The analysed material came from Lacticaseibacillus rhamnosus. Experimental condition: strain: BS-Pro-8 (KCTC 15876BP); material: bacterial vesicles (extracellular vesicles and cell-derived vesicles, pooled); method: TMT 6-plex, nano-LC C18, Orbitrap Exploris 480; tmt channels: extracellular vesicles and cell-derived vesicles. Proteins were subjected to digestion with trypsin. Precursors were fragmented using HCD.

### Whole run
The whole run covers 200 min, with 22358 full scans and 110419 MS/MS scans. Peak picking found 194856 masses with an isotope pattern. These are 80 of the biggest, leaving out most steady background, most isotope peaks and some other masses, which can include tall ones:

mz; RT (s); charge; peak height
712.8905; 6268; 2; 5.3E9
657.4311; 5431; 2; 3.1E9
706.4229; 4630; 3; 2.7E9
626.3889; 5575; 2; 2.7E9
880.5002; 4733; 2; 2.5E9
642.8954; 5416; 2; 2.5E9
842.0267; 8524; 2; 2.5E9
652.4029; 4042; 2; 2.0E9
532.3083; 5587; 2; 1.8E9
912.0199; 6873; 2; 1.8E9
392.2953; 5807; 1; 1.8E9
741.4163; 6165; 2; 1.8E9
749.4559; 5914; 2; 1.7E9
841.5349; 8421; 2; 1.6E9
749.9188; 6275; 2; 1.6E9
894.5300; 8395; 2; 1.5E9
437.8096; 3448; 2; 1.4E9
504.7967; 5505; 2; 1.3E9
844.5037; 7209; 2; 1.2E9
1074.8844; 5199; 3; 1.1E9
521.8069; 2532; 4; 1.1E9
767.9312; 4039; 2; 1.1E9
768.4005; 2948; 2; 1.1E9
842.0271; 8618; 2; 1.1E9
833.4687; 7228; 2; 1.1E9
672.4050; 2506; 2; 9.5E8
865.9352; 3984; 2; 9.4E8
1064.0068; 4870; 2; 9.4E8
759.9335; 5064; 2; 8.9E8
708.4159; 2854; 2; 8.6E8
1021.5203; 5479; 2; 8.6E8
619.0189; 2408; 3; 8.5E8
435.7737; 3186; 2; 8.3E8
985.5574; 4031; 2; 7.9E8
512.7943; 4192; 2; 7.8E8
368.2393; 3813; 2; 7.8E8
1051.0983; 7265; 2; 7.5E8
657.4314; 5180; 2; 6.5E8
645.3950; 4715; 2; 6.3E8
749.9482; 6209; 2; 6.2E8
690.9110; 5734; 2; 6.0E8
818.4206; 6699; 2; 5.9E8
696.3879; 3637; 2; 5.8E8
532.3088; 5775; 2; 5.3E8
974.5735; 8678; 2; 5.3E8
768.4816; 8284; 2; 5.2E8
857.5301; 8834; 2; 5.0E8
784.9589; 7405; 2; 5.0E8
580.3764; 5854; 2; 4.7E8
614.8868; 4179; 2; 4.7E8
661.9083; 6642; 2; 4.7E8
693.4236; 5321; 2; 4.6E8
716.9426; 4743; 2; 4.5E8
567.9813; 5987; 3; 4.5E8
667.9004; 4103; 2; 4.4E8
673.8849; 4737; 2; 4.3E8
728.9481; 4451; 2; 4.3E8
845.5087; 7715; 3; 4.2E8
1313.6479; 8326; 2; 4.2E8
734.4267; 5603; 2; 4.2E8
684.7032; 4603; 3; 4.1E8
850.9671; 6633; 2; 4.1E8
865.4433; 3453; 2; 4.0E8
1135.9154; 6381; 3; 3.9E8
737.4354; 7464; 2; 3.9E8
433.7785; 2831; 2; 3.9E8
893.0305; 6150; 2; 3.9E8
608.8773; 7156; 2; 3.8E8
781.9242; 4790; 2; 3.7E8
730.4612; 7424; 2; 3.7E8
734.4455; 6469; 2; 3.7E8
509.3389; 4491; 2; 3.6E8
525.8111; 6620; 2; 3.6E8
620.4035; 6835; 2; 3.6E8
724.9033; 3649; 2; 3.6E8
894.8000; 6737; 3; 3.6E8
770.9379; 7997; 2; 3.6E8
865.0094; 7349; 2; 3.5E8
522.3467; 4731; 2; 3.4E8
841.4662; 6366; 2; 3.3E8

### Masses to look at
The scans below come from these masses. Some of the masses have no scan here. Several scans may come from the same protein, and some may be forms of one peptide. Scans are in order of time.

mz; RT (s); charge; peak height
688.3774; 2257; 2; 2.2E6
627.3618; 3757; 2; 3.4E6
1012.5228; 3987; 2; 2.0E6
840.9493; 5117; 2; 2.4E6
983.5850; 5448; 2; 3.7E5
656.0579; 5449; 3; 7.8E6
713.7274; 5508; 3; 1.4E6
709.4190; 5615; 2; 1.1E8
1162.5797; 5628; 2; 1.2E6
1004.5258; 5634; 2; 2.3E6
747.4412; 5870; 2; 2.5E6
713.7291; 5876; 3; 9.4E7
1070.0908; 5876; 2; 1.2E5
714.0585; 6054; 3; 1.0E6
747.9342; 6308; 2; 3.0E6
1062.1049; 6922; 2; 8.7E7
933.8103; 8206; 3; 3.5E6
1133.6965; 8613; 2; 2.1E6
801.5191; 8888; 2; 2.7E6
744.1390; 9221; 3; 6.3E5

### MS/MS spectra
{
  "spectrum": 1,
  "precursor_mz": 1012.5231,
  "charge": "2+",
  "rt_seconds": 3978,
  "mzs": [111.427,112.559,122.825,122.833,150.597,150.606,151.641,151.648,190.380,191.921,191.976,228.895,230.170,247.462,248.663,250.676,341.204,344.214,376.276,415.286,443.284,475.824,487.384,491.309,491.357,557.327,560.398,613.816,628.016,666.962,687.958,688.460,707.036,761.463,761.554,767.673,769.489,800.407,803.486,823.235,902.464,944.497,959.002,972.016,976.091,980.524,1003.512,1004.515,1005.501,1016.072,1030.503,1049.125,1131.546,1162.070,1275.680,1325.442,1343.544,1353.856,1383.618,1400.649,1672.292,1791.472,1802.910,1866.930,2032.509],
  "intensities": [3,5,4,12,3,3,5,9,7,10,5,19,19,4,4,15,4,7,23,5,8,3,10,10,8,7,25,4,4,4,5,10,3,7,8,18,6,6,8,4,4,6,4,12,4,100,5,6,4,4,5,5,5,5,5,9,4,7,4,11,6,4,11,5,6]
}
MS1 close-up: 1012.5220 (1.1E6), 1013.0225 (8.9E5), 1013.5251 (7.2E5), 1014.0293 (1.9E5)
Fragment assignments:
376.276: y(1)+ +K(tmt)
560.398: y(3)+ +AL
344.214: b(1)+ +(tmt)-N
443.284: b(2)+ +V
557.327: b(3)+ +N
800.407: b(5)+ +EN
1030.503: b(7)+ +TE
1131.546: b(8)+ +T
1400.649: b(11)-CH4SO+
415.286: a(2)+
980.524: prec-CH4SO++
1003.512: prec-H2O++
230.170: intact tag
Hits:
* (tmt)-NVNENTETM(ox)ADALK(tmt) (0.99)

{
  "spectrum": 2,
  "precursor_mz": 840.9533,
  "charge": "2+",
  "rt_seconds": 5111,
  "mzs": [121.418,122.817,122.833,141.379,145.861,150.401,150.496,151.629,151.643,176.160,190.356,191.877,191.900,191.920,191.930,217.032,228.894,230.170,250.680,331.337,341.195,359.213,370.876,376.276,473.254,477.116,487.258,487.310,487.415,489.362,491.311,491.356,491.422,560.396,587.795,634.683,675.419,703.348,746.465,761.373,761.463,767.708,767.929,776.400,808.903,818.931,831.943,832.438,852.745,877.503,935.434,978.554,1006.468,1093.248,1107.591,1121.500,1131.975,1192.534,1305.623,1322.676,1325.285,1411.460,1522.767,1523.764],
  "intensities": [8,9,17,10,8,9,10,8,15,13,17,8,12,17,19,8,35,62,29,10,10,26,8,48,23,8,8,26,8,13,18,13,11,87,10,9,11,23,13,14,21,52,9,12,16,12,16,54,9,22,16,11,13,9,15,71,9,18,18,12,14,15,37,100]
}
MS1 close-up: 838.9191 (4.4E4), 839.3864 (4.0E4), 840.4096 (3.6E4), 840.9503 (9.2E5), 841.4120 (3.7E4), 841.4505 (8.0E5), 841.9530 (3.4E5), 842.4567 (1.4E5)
Fragment assignments:
376.276: y(1)+ +K(tmt)
489.362: y(2)+ +L
560.396: y(3)+ +A
675.419: y(4)+ +D
746.465: y(5)+ +A
877.503: y(6)+ +M
978.554: y(7)+ +T
1107.591: y(8)+ +E
1322.676: y(10)+ +NT
359.213: b(1)+ +(tmt)-E
473.254: b(2)+ +N
703.348: b(4)+ +TE
935.434: b(6)+ +TM
1006.468: b(7)+ +A
1121.500: b(8)+ +D
1192.534: b(9)+ +A
1305.623: b(10)+ +L
831.943: prec-H2O++
832.438: prec-NH3++
230.170: intact tag
Hits:
* (tmt)-ENTETMADALK(tmt) (0.99)

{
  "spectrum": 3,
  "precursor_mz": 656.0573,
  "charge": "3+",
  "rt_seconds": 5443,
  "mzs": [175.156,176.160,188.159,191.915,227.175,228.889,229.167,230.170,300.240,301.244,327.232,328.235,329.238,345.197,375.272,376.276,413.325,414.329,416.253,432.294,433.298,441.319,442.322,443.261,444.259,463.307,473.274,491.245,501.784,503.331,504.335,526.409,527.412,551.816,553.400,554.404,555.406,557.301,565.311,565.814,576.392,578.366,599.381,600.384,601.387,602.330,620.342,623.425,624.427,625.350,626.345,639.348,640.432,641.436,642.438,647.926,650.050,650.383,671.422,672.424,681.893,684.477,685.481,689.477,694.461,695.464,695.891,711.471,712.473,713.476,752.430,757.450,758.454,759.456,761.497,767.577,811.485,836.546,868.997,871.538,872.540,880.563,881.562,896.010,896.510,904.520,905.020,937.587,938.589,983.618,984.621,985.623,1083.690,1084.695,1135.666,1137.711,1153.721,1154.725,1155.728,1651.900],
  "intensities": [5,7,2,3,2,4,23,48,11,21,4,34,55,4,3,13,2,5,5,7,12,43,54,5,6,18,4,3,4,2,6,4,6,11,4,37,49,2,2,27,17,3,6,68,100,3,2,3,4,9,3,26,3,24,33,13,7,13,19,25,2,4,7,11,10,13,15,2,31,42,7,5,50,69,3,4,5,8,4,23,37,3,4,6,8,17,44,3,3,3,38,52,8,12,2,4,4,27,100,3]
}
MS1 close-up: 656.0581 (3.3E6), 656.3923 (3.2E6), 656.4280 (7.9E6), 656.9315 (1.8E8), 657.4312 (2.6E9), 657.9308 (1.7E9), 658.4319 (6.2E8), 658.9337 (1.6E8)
Fragment assignments:
376.276: y(1)+ +K(tmt)
463.307: y(2)+ +S
576.392: y(3)+ +L
689.477: y(4)+ +L
836.546: y(5)+ +F
1135.666: y(8)+ +NGQ
811.485: y(10)++ +K(tmt)E
345.197: b(1)+ +(tmt)-D
416.253: b(3)++ +K(tmt)E
473.274: b(4)++ +N
501.784: b(5)++ +G
565.814: b(6)++ +Q
639.348: b(7)++ +F
695.891: b(8)++ +L
752.430: b(9)++ +L
557.301: b(6)-NH3++
650.050: prec-H2O+++
650.383: prec-NH3+++
230.170: intact tag
Hits:
* (tmt)-DK(tmt)ENGQFLLSK(tmt) (0.90)

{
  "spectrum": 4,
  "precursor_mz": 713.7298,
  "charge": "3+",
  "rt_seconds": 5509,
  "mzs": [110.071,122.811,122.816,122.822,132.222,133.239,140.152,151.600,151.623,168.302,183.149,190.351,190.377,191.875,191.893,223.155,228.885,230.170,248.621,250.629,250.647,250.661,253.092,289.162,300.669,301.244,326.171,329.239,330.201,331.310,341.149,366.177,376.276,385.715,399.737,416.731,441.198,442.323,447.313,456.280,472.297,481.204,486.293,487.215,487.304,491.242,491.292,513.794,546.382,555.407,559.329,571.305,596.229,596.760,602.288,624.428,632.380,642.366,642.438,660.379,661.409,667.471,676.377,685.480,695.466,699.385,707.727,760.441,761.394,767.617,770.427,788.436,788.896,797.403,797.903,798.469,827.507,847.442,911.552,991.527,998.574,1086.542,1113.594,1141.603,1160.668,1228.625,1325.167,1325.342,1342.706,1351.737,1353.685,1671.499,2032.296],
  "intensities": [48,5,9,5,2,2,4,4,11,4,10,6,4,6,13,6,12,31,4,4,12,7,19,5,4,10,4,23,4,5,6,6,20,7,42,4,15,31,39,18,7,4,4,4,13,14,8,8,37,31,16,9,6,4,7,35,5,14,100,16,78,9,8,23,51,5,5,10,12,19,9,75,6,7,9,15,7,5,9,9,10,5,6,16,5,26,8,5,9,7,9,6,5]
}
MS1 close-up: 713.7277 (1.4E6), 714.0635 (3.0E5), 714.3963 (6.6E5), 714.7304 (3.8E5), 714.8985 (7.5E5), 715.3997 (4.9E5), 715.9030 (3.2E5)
Fragment assignments:
376.276: y(1)+ +K(tmt)
447.313: y(2)+ +A
546.382: y(3)+ +V
661.409: y(4)+ +D
798.469: y(5)+ +H
399.737: y(5)++
911.552: y(6)+ +I
456.280: y(6)++
513.794: y(7)++ +D
1141.603: y(8)+ +D
571.305: y(8)++
1351.737: y(10)+ +PI
676.377: y(10)++
472.297: b(2)+ +(tmt)-EL
559.329: b(3)+ +S
660.379: b(4)+ +T
788.436: b(5)+ +Q
998.574: b(7)+ +PI
1113.594: b(8)+ +D
1228.625: b(9)+ +D
797.403: b(12)++ +IHD
642.366: b(4)-H2O+
770.427: b(5)-H2O+
788.896: b(12)-NH3++
632.380: a(4)+
760.441: a(5)+
707.727: prec-H2O+++
253.092: HD internal
326.171: PID internal
366.177: DIH internal
441.198: PIDD internal
481.204: DDIH internal
110.071: immonium H
230.170: intact tag
797.903: b(12)++ 13C
Hits:
* (tmt)-ELSTQPIDDIHDVAK(tmt) (0.99)

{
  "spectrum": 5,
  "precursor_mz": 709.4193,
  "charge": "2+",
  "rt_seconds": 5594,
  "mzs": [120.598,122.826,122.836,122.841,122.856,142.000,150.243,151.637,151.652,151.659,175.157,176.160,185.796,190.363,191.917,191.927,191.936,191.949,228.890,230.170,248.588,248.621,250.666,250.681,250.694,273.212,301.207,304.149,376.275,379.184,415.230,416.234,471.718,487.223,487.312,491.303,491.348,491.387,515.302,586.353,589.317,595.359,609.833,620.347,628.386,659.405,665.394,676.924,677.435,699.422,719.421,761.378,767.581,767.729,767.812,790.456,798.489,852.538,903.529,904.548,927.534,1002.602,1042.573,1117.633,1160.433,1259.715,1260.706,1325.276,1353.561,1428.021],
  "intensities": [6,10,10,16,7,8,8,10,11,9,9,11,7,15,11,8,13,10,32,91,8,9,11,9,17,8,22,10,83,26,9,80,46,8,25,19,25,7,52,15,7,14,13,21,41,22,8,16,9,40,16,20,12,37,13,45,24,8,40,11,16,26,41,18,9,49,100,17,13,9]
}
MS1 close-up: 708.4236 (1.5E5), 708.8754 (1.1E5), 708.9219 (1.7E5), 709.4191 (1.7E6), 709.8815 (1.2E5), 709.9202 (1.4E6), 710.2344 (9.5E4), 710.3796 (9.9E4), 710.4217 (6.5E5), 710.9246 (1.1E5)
Fragment assignments:
376.275: y(1)+ +K(tmt)
491.303: y(2)+ +D
620.347: y(3)+ +E
719.421: y(4)+ +V
790.456: y(5)+ +A
903.529: y(6)+ +L
1002.602: y(7)+ +V
1117.633: y(8)+ +D
301.207: b(1)+ +(tmt)-A
416.234: b(2)+ +D
515.302: b(3)+ +V
628.386: b(4)+ +L
699.422: b(5)+ +A
798.489: b(6)+ +V
927.534: b(7)+ +E
1042.573: b(8)+ +D
273.212: a(1)+
487.312: a(3)+
230.170: intact tag
Hits:
* (tmt)-ADVLAVEDK(tmt) (0.99)

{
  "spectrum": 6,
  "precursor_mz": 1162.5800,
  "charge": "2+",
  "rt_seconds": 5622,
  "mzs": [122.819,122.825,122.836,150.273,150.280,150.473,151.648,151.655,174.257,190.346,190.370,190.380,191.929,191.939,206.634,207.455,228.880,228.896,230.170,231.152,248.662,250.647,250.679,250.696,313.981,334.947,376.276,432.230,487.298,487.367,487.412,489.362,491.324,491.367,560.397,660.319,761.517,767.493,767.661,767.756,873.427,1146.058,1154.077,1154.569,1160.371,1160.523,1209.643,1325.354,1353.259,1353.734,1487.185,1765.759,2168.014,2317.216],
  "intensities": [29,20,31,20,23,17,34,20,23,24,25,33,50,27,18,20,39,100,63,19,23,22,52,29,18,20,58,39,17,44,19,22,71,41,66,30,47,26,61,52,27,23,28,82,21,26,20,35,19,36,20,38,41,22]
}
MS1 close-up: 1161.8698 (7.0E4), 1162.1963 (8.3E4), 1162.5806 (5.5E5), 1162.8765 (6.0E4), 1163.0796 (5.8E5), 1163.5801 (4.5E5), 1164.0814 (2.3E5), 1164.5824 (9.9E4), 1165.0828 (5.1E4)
Against scan 2, this peptide measures about 643.25 Da heavier. Shared peaks include that scan's y(1)+, y(2)+ and y(3)+.
Fragment assignments:
376.276: y(1)+ +K(tmt)
489.362: y(2)+ +L
560.397: y(3)+ +A
432.230: b(2)+ +(tmt)-SD
660.319: b(4)+ +NN
873.427: b(6)+ +VN
230.170: intact tag
Hits:
* (tmt)-SDNNVNENTETMADALK(tmt) (0.90)

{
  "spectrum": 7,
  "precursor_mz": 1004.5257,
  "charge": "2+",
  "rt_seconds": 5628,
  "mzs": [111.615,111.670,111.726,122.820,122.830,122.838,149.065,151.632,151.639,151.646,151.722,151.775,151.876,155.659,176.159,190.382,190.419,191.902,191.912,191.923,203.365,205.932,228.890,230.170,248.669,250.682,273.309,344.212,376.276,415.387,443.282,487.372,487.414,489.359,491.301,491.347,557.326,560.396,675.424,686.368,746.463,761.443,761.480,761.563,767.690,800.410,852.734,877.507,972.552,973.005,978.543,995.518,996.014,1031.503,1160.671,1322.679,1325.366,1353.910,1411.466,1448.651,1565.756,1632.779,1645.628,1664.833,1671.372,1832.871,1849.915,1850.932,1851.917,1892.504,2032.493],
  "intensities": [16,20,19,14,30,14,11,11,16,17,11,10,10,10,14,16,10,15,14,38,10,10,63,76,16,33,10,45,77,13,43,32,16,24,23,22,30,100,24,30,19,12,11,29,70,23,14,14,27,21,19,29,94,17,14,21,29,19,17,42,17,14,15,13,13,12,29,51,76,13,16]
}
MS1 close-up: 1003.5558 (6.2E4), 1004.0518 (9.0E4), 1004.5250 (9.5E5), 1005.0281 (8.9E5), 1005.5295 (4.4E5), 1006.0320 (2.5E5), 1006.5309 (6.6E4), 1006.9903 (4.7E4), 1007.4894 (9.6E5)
Relative to scan 1, this peptide measures about 15.99 Da lighter. The peaks in common include that scan's b(1)+, b(2)+, b(3)+, b(5)+, y(1)+ and y(3)+.
Fragment assignments:
376.276: y(1)+ +K(tmt)
489.359: y(2)+ +L
560.396: y(3)+ +A
675.424: y(4)+ +D
746.463: y(5)+ +A
877.507: y(6)+ +M
978.543: y(7)+ +T
1322.679: y(10)+ +NTE
1565.756: y(12)+ +NE
1664.833: y(13)+ +V
344.212: b(1)+ +(tmt)-N
443.282: b(2)+ +V
557.326: b(3)+ +N
686.368: b(4)+ +E
800.410: b(5)+ +N
1448.651: b(11)+
1632.779: b(13)+ +AL
995.518: prec-H2O++
996.014: prec-NH3++
230.170: intact tag
Hits:
* (tmt)-NVNENTETMADALK(tmt) (0.99)

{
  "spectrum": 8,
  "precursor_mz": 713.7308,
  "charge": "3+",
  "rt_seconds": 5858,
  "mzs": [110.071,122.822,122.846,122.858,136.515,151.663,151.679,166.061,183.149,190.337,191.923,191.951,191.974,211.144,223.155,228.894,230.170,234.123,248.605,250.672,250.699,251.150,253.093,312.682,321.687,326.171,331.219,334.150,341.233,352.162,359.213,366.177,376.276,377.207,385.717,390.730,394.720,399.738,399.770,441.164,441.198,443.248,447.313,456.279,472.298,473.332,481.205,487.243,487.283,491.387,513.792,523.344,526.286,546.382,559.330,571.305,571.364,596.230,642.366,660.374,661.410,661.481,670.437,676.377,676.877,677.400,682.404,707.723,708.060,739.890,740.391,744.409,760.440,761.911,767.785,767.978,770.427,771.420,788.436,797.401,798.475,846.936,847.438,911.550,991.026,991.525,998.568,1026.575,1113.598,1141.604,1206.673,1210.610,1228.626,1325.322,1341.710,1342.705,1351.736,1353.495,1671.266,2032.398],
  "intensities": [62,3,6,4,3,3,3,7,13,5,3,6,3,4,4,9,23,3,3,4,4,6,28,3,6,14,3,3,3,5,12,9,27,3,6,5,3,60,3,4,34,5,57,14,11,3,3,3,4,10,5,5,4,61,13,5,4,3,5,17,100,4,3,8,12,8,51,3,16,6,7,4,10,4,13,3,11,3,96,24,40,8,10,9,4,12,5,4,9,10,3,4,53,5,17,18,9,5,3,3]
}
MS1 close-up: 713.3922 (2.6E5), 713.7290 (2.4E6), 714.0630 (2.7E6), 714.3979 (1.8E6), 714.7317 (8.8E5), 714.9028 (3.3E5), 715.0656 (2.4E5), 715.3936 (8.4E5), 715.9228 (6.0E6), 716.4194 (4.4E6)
Same precursor as scan 4, but 6 min later. Recurring here: scan 4's y(5)++, y(6)+, y(6)++, y(7)++, y(8)+, y(8)++, y(10)+ and y(10)++.
Fragment assignments:
376.276: y(1)+ +K(tmt)
447.313: y(2)+ +A
546.382: y(3)+ +V
661.410: y(4)+ +D
399.738: y(5)++ +H
911.550: y(6)+ +I
456.279: y(6)++
1026.575: y(7)+ +D
513.792: y(7)++
1141.604: y(8)+ +D
571.305: y(8)++
1351.736: y(10)+ +PI
676.377: y(10)++
359.213: b(1)+ +(tmt)-E
472.298: b(2)+ +L
559.330: b(3)+ +S
660.374: b(4)+ +T
788.436: b(5)+ +Q
998.568: b(7)+ +PI
1113.598: b(8)+ +D
1228.626: b(9)+ +D
1341.710: b(10)+ +I
739.890: b(11)++ +H
797.401: b(12)++ +D
846.936: b(13)++ +V
390.730: y(5)-H2O++
642.366: b(4)-H2O+
770.427: b(5)-H2O+
1210.610: b(9)-H2O+
331.219: a(1)+
760.440: a(5)+
707.723: prec-H2O+++
183.149: PI-CO internal
211.144: PI internal
223.155: IH-CO internal
251.150: IH internal
253.093: HD internal
326.171: PID internal
352.162: HDV internal
366.177: DIH internal
441.198: PIDD internal
481.205: DDIH internal
110.071: immonium H
230.170: intact tag
676.877: y(10)++ 13C
740.391: b(11)++ 13C
847.438: b(13)++ 13C
1342.705: b(10)+ 13C
Hits:
* (tmt)-ELSTQPIDDIHDVAK(tmt) (0.99)

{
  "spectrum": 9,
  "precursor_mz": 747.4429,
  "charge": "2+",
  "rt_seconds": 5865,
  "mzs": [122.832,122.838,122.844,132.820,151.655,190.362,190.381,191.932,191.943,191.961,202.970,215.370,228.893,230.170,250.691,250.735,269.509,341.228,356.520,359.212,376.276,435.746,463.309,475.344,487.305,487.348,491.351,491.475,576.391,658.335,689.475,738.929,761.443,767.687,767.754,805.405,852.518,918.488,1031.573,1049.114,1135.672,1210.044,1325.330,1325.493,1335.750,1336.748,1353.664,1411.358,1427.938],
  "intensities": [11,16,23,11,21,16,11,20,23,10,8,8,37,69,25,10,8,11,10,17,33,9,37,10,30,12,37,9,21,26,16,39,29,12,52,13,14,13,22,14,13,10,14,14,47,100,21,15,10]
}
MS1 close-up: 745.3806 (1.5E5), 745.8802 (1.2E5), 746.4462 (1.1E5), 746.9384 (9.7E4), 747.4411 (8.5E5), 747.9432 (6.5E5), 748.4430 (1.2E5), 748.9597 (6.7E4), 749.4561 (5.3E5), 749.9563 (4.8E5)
Compared with scan 3, this peptide measures about 472.28 Da lighter. Recurring here: scan 3's y(1)+, y(2)+, y(3)+, y(4)+ and y(8)+.
Fragment assignments:
376.276: y(1)+ +K(tmt)
463.309: y(2)+ +S
576.391: y(3)+ +L
689.475: y(4)+ +L
1135.672: y(8)+
359.212: b(1)+ +(tmt)-E
658.335: b(4)+ +NGQ
805.405: b(5)+ +F
918.488: b(6)+ +L
1031.573: b(7)+ +L
738.929: prec-NH3++
230.170: intact tag
Hits:
* (tmt)-ENGQFLLSK(tmt) (0.99)

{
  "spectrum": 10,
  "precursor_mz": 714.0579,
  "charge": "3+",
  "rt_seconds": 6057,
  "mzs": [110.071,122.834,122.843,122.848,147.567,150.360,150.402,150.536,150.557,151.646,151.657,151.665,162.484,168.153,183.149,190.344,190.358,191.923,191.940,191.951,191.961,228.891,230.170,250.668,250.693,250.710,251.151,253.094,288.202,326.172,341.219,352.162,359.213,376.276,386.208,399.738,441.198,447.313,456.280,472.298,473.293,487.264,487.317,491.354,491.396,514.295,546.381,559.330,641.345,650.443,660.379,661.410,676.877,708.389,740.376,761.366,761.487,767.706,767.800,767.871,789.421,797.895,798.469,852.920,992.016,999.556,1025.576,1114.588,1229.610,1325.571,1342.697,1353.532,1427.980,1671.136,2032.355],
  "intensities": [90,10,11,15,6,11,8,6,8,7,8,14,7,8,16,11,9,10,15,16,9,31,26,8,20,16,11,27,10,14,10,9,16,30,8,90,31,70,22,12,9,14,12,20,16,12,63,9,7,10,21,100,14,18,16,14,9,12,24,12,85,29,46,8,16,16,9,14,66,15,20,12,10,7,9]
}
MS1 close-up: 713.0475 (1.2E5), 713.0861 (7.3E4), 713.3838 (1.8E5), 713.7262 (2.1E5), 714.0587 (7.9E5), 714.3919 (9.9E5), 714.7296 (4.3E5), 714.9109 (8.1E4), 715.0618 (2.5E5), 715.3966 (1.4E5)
Against scan 8, the neutral mass is about 0.98 Da heavier. Shared peaks include scan 8's b(3)+, b(4)+, y(1)+, y(2)+, y(3)+, y(4)+, y(5)++ and y(6)++. Shifted by that mass: that scan's b(5)+ to 789.421, b(7)+ to 999.556, b(8)+ to 1114.588, b(9)+ to 1229.610, b(10)+ to 1342.697.
Fragment assignments:
376.276: y(1)+ +K(tmt)
447.313: y(2)+ +A
546.381: y(3)+ +V
661.410: y(4)+ +D
798.469: y(5)+ +H
399.738: y(5)++
456.280: y(6)++ +I
359.213: b(1)+ +(tmt)-E
472.298: b(2)+ +L
559.330: b(3)+ +S
660.379: b(4)+ +T
789.421: b(5)+ +Q(deam)
999.556: b(7)+ +PI
1114.588: b(8)+ +D
1229.610: b(9)+ +D
1342.697: b(10)+ +I
740.376: b(11)++ +H
797.895: b(12)++ +D
251.151: IH internal
253.094: HD internal
326.172: PID internal
352.162: HDV internal
441.198: PIDD internal
110.071: immonium H
230.170: intact tag
Hits:
* (tmt)-ELSTQ(deam)PIDDIHDVAK(tmt) (0.99)

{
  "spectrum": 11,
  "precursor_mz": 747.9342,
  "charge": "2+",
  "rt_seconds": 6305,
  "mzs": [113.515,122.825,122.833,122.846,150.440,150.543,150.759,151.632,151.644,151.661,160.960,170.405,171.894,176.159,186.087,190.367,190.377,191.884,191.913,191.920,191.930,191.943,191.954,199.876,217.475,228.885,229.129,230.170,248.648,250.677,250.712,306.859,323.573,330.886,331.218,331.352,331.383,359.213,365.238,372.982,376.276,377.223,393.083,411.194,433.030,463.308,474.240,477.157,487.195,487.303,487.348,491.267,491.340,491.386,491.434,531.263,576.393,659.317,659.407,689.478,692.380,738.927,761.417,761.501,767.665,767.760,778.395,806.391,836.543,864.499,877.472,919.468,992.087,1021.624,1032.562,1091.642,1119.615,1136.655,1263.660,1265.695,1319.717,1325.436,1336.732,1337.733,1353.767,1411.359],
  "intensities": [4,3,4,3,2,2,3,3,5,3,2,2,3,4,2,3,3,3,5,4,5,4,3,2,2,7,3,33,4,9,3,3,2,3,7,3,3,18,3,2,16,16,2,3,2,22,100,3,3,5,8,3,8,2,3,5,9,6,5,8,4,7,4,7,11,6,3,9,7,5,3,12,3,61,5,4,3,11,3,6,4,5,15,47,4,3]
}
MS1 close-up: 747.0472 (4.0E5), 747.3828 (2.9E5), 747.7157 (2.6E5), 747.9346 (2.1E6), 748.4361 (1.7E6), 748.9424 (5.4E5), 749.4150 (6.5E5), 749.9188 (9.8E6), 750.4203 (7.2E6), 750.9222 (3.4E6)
Relative to scan 9, this peptide measures about 0.98 Da heavier. The peaks in common include that scan's b(1)+, y(1)+, y(2)+, y(3)+ and y(4)+. Moved by the same mass: scan 9's b(4)+ to 659.317, b(5)+ to 806.391, b(6)+ to 919.468, b(7)+ to 1032.562, y(8)+ to 1136.655.
Fragment assignments:
376.276: y(1)+ +K(tmt)
463.308: y(2)+ +S
576.393: y(3)+ +L
689.478: y(4)+ +L
836.543: y(5)+ +F
1021.624: y(7)+ +GQ
1136.655: y(8)+ +N(deam)
359.213: b(1)+ +(tmt)-E
474.240: b(2)+ +N(deam)
531.263: b(3)+ +G
659.317: b(4)+ +Q
806.391: b(5)+ +F
919.468: b(6)+ +L
1032.562: b(7)+ +L
1119.615: y(8)-NH3+
331.218: a(1)+
778.395: a(5)+
738.927: prec-H2O++
186.087: GQ internal
230.170: intact tag
Hits:
* (tmt)-EN(deam)GQFLLSK(tmt) (0.99)

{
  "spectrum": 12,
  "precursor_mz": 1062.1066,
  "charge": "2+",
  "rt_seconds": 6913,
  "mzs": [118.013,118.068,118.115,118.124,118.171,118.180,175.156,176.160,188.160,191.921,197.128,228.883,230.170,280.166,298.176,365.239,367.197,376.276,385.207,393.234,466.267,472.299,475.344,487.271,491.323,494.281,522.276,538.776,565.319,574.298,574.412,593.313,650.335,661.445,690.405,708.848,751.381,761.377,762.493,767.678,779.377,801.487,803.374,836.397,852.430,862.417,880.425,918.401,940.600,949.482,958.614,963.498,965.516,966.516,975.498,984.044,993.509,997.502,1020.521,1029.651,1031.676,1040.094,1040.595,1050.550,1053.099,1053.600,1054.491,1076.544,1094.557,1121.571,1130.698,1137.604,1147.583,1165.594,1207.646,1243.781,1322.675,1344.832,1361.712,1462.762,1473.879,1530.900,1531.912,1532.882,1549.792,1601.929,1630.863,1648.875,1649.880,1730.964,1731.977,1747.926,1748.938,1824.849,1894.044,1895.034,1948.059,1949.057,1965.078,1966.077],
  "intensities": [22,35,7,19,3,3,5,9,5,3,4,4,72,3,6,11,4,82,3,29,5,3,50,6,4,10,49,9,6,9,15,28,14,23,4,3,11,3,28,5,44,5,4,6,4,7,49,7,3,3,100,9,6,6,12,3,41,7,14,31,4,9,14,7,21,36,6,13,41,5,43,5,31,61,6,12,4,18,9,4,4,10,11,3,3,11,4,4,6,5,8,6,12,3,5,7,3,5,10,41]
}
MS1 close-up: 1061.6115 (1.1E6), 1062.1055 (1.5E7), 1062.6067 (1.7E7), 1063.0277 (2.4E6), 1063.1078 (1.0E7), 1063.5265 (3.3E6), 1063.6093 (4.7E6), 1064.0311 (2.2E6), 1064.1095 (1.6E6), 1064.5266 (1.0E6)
Fragment assignments:
376.276: y(1)+ +K(tmt)
475.344: y(2)+ +V
574.412: y(3)+ +V
661.445: y(4)+ +S
762.493: y(5)+ +T
958.614: y(7)+ +PV
1029.651: y(8)+ +A
1130.698: y(9)+ +T
1243.781: y(10)+ +I
1344.832: y(11)+ +T
1473.879: y(12)+ +E
1530.900: y(13)+ +G
1601.929: y(14)+ +A
1730.964: y(15)+ +E
393.234: b(1)+ +(tmt)-Y
522.276: b(2)+ +E
593.313: b(3)+ +A
650.335: b(4)+ +G
779.377: b(5)+ +E
880.425: b(6)+ +T
993.509: b(7)+ +I
1094.557: b(8)+ +T
1165.594: b(9)+ +A
1361.712: b(11)+ +PV
1462.762: b(12)+ +T
1549.792: b(13)+ +S
1648.875: b(14)+ +V
1747.926: b(15)+ +V
940.600: y(7)-H2O+
862.417: b(6)-H2O+
975.498: b(7)-H2O+
1076.544: b(8)-H2O+
1147.583: b(9)-H2O+
1630.863: b(14)-H2O+
365.239: a(1)+
494.281: a(2)+
565.319: a(3)+
751.381: a(5)+
852.430: a(6)+
965.516: a(7)+
1137.604: a(9)+
1053.099: prec-H2O++
197.128: PV internal
280.166: PVT-H2O internal
298.176: PVT internal
385.207: PVTS internal
230.170: intact tag
966.516: a(7)+ 13C
1053.600: prec-H2O++ 13C
1531.912: y(13)+ 13C
1649.880: b(14)+ 13C
1731.977: y(15)+ 13C
1748.938: b(15)+ 13C
Hits:
* (tmt)-YEAGETITAPVTSVVK(tmt) (0.99)

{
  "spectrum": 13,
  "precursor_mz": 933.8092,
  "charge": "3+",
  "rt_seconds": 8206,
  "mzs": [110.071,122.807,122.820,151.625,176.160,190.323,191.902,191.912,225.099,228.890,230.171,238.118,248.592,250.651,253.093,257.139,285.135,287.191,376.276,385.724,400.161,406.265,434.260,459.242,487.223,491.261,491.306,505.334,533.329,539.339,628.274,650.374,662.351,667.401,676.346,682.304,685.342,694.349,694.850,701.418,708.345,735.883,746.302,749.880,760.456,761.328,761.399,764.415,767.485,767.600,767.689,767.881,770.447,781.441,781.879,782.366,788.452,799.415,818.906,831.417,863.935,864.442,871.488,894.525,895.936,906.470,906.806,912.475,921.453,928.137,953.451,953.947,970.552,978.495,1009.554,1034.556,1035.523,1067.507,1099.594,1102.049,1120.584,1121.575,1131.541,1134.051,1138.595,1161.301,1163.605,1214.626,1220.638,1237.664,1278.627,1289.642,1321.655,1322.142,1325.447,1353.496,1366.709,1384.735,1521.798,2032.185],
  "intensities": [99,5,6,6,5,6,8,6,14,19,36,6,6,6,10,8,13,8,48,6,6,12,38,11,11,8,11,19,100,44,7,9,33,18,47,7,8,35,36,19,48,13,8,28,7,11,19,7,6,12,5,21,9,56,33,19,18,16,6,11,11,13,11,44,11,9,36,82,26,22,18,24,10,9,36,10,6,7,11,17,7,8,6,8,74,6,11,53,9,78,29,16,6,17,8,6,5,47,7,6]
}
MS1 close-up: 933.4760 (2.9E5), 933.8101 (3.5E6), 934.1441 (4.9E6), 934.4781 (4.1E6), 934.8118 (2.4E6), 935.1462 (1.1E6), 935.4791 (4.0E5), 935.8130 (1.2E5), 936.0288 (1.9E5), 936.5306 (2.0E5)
Fragment assignments:
376.276: y(1)+ +K(tmt)
539.339: y(2)+ +Y
667.401: y(3)+ +Q
781.441: y(4)+ +N
894.525: y(5)+ +L
1009.554: y(6)+ +D
1138.595: y(7)+ +E
1237.664: y(8)+ +V
1384.735: y(9)+ +F
1521.798: y(10)+ +H
761.399: y(10)++
818.906: y(11)++ +D
1134.051: y(17)++
287.191: b(1)+ +(tmt)-G
434.260: b(2)+ +F
533.329: b(3)+ +V
701.418: b(5)+ +PA
788.452: b(6)+ +S
1034.556: b(8)+ +M(ox)V
1163.605: b(9)+ +E
1278.627: b(10)+ +D
708.345: b(11)++ +H
781.879: b(12)++ +F
831.417: b(13)++ +V
895.936: b(14)++ +E
953.451: b(15)++ +D
650.374: y(3)-NH3+
764.415: y(4)-NH3+
1120.584: y(7)-H2O+
1121.575: y(7)-NH3+
1220.638: y(8)-NH3+
1102.049: y(17)-CH4SO++
770.447: b(6)-H2O+
871.488: b(7)-CH4SO+
970.552: b(8)-CH4SO+
1099.594: b(9)-CH4SO+
1214.626: b(10)-CH4SO+
406.265: a(2)+
505.334: a(3)+
760.456: a(6)+
912.475: prec-CH4SO+++
928.137: prec-NH3+++
225.099: DH-CO internal
253.093: DH internal
257.139: HF-CO internal
285.135: HF internal
400.161: DHF internal
110.071: immonium H
230.171: intact tag
953.947: b(15)++ 13C
Hits:
* (tmt)-GFVPASM(ox)VEDHFVEDLNQYK(tmt) (0.99)

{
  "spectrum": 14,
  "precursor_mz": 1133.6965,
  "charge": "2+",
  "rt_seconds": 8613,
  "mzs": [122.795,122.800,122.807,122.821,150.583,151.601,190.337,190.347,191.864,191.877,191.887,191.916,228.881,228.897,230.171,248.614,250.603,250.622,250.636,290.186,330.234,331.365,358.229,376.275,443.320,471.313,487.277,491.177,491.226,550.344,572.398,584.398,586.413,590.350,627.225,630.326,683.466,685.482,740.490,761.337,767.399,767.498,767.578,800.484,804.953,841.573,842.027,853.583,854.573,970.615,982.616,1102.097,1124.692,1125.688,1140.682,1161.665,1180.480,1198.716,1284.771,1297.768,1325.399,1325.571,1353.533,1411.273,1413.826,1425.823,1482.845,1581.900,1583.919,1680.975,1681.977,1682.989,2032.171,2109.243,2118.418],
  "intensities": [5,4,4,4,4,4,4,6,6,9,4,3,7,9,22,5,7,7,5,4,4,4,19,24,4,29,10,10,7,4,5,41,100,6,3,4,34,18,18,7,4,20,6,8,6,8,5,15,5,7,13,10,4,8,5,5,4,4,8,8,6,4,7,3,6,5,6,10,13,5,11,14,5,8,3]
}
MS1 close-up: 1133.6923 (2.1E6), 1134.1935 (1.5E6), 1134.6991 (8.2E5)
Fragment assignments:
376.275: y(1)+ +K(tmt)
586.413: y(3)+ +PI
685.482: y(4)+ +V
841.573: y(6)+ +GV
970.615: y(7)+ +E
1284.771: y(11)+
1413.826: y(12)+ +E
1583.919: y(14)+ +GI
1682.989: y(15)+ +V
358.229: b(1)+ +(tmt)-Q
471.313: b(2)+ +L
584.398: b(3)+ +I
683.466: b(4)+ +V
740.490: b(5)+ +G
982.616: b(7)+ +IE
1140.682: b(9)+ +GT
1425.823: b(12)+ +GVE
1482.845: b(13)+ +G
1581.900: b(14)+ +V
1680.975: b(15)+ +V
330.234: a(1)+
443.320: a(2)+
1124.692: prec-H2O++
230.171: intact tag
Hits:
* (tmt)-QLIVGIEGTGVEGVVPIK(tmt) (0.99)

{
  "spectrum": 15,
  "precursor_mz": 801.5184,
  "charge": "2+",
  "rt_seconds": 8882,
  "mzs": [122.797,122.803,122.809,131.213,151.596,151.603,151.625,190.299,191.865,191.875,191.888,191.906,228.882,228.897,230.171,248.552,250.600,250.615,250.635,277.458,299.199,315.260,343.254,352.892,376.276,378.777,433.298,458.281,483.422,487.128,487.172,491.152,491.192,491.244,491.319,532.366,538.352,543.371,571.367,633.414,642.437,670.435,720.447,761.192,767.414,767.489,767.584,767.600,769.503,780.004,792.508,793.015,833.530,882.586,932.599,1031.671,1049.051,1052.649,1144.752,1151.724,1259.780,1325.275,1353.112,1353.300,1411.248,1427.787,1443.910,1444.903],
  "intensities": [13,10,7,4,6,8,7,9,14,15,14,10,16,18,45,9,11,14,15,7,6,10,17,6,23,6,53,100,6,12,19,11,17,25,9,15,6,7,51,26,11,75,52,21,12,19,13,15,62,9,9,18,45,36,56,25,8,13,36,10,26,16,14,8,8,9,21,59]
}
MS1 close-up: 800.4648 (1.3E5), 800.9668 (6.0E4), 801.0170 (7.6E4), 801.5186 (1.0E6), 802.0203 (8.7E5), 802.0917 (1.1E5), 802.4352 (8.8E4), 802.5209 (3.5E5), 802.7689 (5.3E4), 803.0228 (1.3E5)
Fragment assignments:
376.276: y(1)+ +K(tmt)
433.298: y(2)+ +G
532.366: y(3)+ +V
633.414: y(4)+ +T
720.447: y(5)+ +S
833.530: y(6)+ +L
932.599: y(7)+ +V
1031.671: y(8)+ +V
1144.752: y(9)+ +L
1259.780: y(10)+ +D
343.254: b(1)+ +(tmt)-L
458.281: b(2)+ +D
571.367: b(3)+ +L
670.435: b(4)+ +V
769.503: b(5)+ +V
882.586: b(6)+ +L
1052.649: b(8)-H2O+
1151.724: b(9)-H2O+
315.260: a(1)+
543.371: a(3)+
642.437: a(4)+
792.508: prec-H2O++
230.171: intact tag
Hits:
* (tmt)-LDLVVLSTVGK(tmt) (0.99)

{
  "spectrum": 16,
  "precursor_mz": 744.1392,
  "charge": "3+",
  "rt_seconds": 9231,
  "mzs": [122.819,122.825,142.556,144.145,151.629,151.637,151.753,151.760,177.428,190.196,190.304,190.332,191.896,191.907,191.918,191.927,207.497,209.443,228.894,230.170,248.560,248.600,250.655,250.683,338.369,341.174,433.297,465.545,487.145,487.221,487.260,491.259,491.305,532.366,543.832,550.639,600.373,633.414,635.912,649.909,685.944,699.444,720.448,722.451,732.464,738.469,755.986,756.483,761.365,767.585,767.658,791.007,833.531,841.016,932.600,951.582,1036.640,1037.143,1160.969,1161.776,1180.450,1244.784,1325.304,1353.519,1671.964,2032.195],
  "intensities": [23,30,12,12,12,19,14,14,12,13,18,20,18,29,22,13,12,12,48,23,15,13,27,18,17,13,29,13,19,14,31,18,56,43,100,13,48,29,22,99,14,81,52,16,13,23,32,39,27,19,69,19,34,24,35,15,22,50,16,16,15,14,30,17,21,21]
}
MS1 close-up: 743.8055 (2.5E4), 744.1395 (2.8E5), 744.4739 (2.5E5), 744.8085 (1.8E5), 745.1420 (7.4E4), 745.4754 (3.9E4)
Compared with scan 15, this peptide measures about 628.37 Da heavier. Recurring here: that scan's y(2)+, y(3)+, y(4)+, y(5)+, y(6)+ and y(7)+.
Fragment assignments:
433.297: y(2)+ +GK(tmt)
532.366: y(3)+ +V
633.414: y(4)+ +T
720.448: y(5)+ +S
833.531: y(6)+ +L
932.600: y(7)+ +V
951.582: y(14)++
543.832: b(6)++
600.373: b(7)++ +L
649.909: b(8)++ +V
699.444: b(9)++ +V
755.986: b(10)++ +L
841.016: b(12)-H2O++
738.469: prec-NH3+++
230.170: intact tag
756.483: b(10)++ 13C
Hits:
* (tmt)-VGDK(tmt)LDLVVLSTVGK(tmt) (0.99)

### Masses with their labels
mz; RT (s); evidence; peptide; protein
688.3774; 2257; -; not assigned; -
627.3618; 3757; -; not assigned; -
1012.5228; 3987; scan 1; (tmt)-NVNENTETM(ox)ADALK(tmt); rpsA
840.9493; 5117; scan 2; (tmt)-ENTETMADALK(tmt); rpsA
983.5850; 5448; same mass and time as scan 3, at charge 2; (tmt)-DK(tmt)ENGQFLLSK(tmt); rpsA
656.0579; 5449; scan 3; (tmt)-DK(tmt)ENGQFLLSK(tmt); rpsA
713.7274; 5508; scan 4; (tmt)-ELSTQPIDDIHDVAK(tmt); rpsA
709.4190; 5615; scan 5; (tmt)-ADVLAVEDK(tmt); rpsA
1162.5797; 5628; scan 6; (tmt)-SDNNVNENTETMADALK(tmt); rpsA
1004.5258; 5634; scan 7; (tmt)-NVNENTETMADALK(tmt); rpsA
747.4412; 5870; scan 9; (tmt)-ENGQFLLSK(tmt); rpsA
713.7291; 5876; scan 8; (tmt)-ELSTQPIDDIHDVAK(tmt); rpsA
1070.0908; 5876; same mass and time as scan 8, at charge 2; (tmt)-ELSTQPIDDIHDVAK(tmt); rpsA
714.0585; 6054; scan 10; (tmt)-ELSTQ(deam)PIDDIHDVAK(tmt); rpsA
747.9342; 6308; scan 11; (tmt)-EN(deam)GQFLLSK(tmt); rpsA
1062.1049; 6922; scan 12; (tmt)-YEAGETITAPVTSVVK(tmt); rpsA
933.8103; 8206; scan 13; (tmt)-GFVPASM(ox)VEDHFVEDLNQYK(tmt); rpsA
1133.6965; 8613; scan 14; (tmt)-QLIVGIEGTGVEGVVPIK(tmt); rpsA
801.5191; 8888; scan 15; (tmt)-LDLVVLSTVGK(tmt); rpsA
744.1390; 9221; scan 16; (tmt)-VGDK(tmt)LDLVVLSTVGK(tmt); rpsA

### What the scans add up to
- Scans 1, 2, 3, 4, 5, 6, 7, 8, 9, 10, 11, 12, 13, 14, 15 and 16: 12 peptides of 30S ribosomal protein S1 (rpsA, A0A0E3CNN1). These scans cover residues 2-18, 31-98, 114-129 and 140-159 of its 436 residues.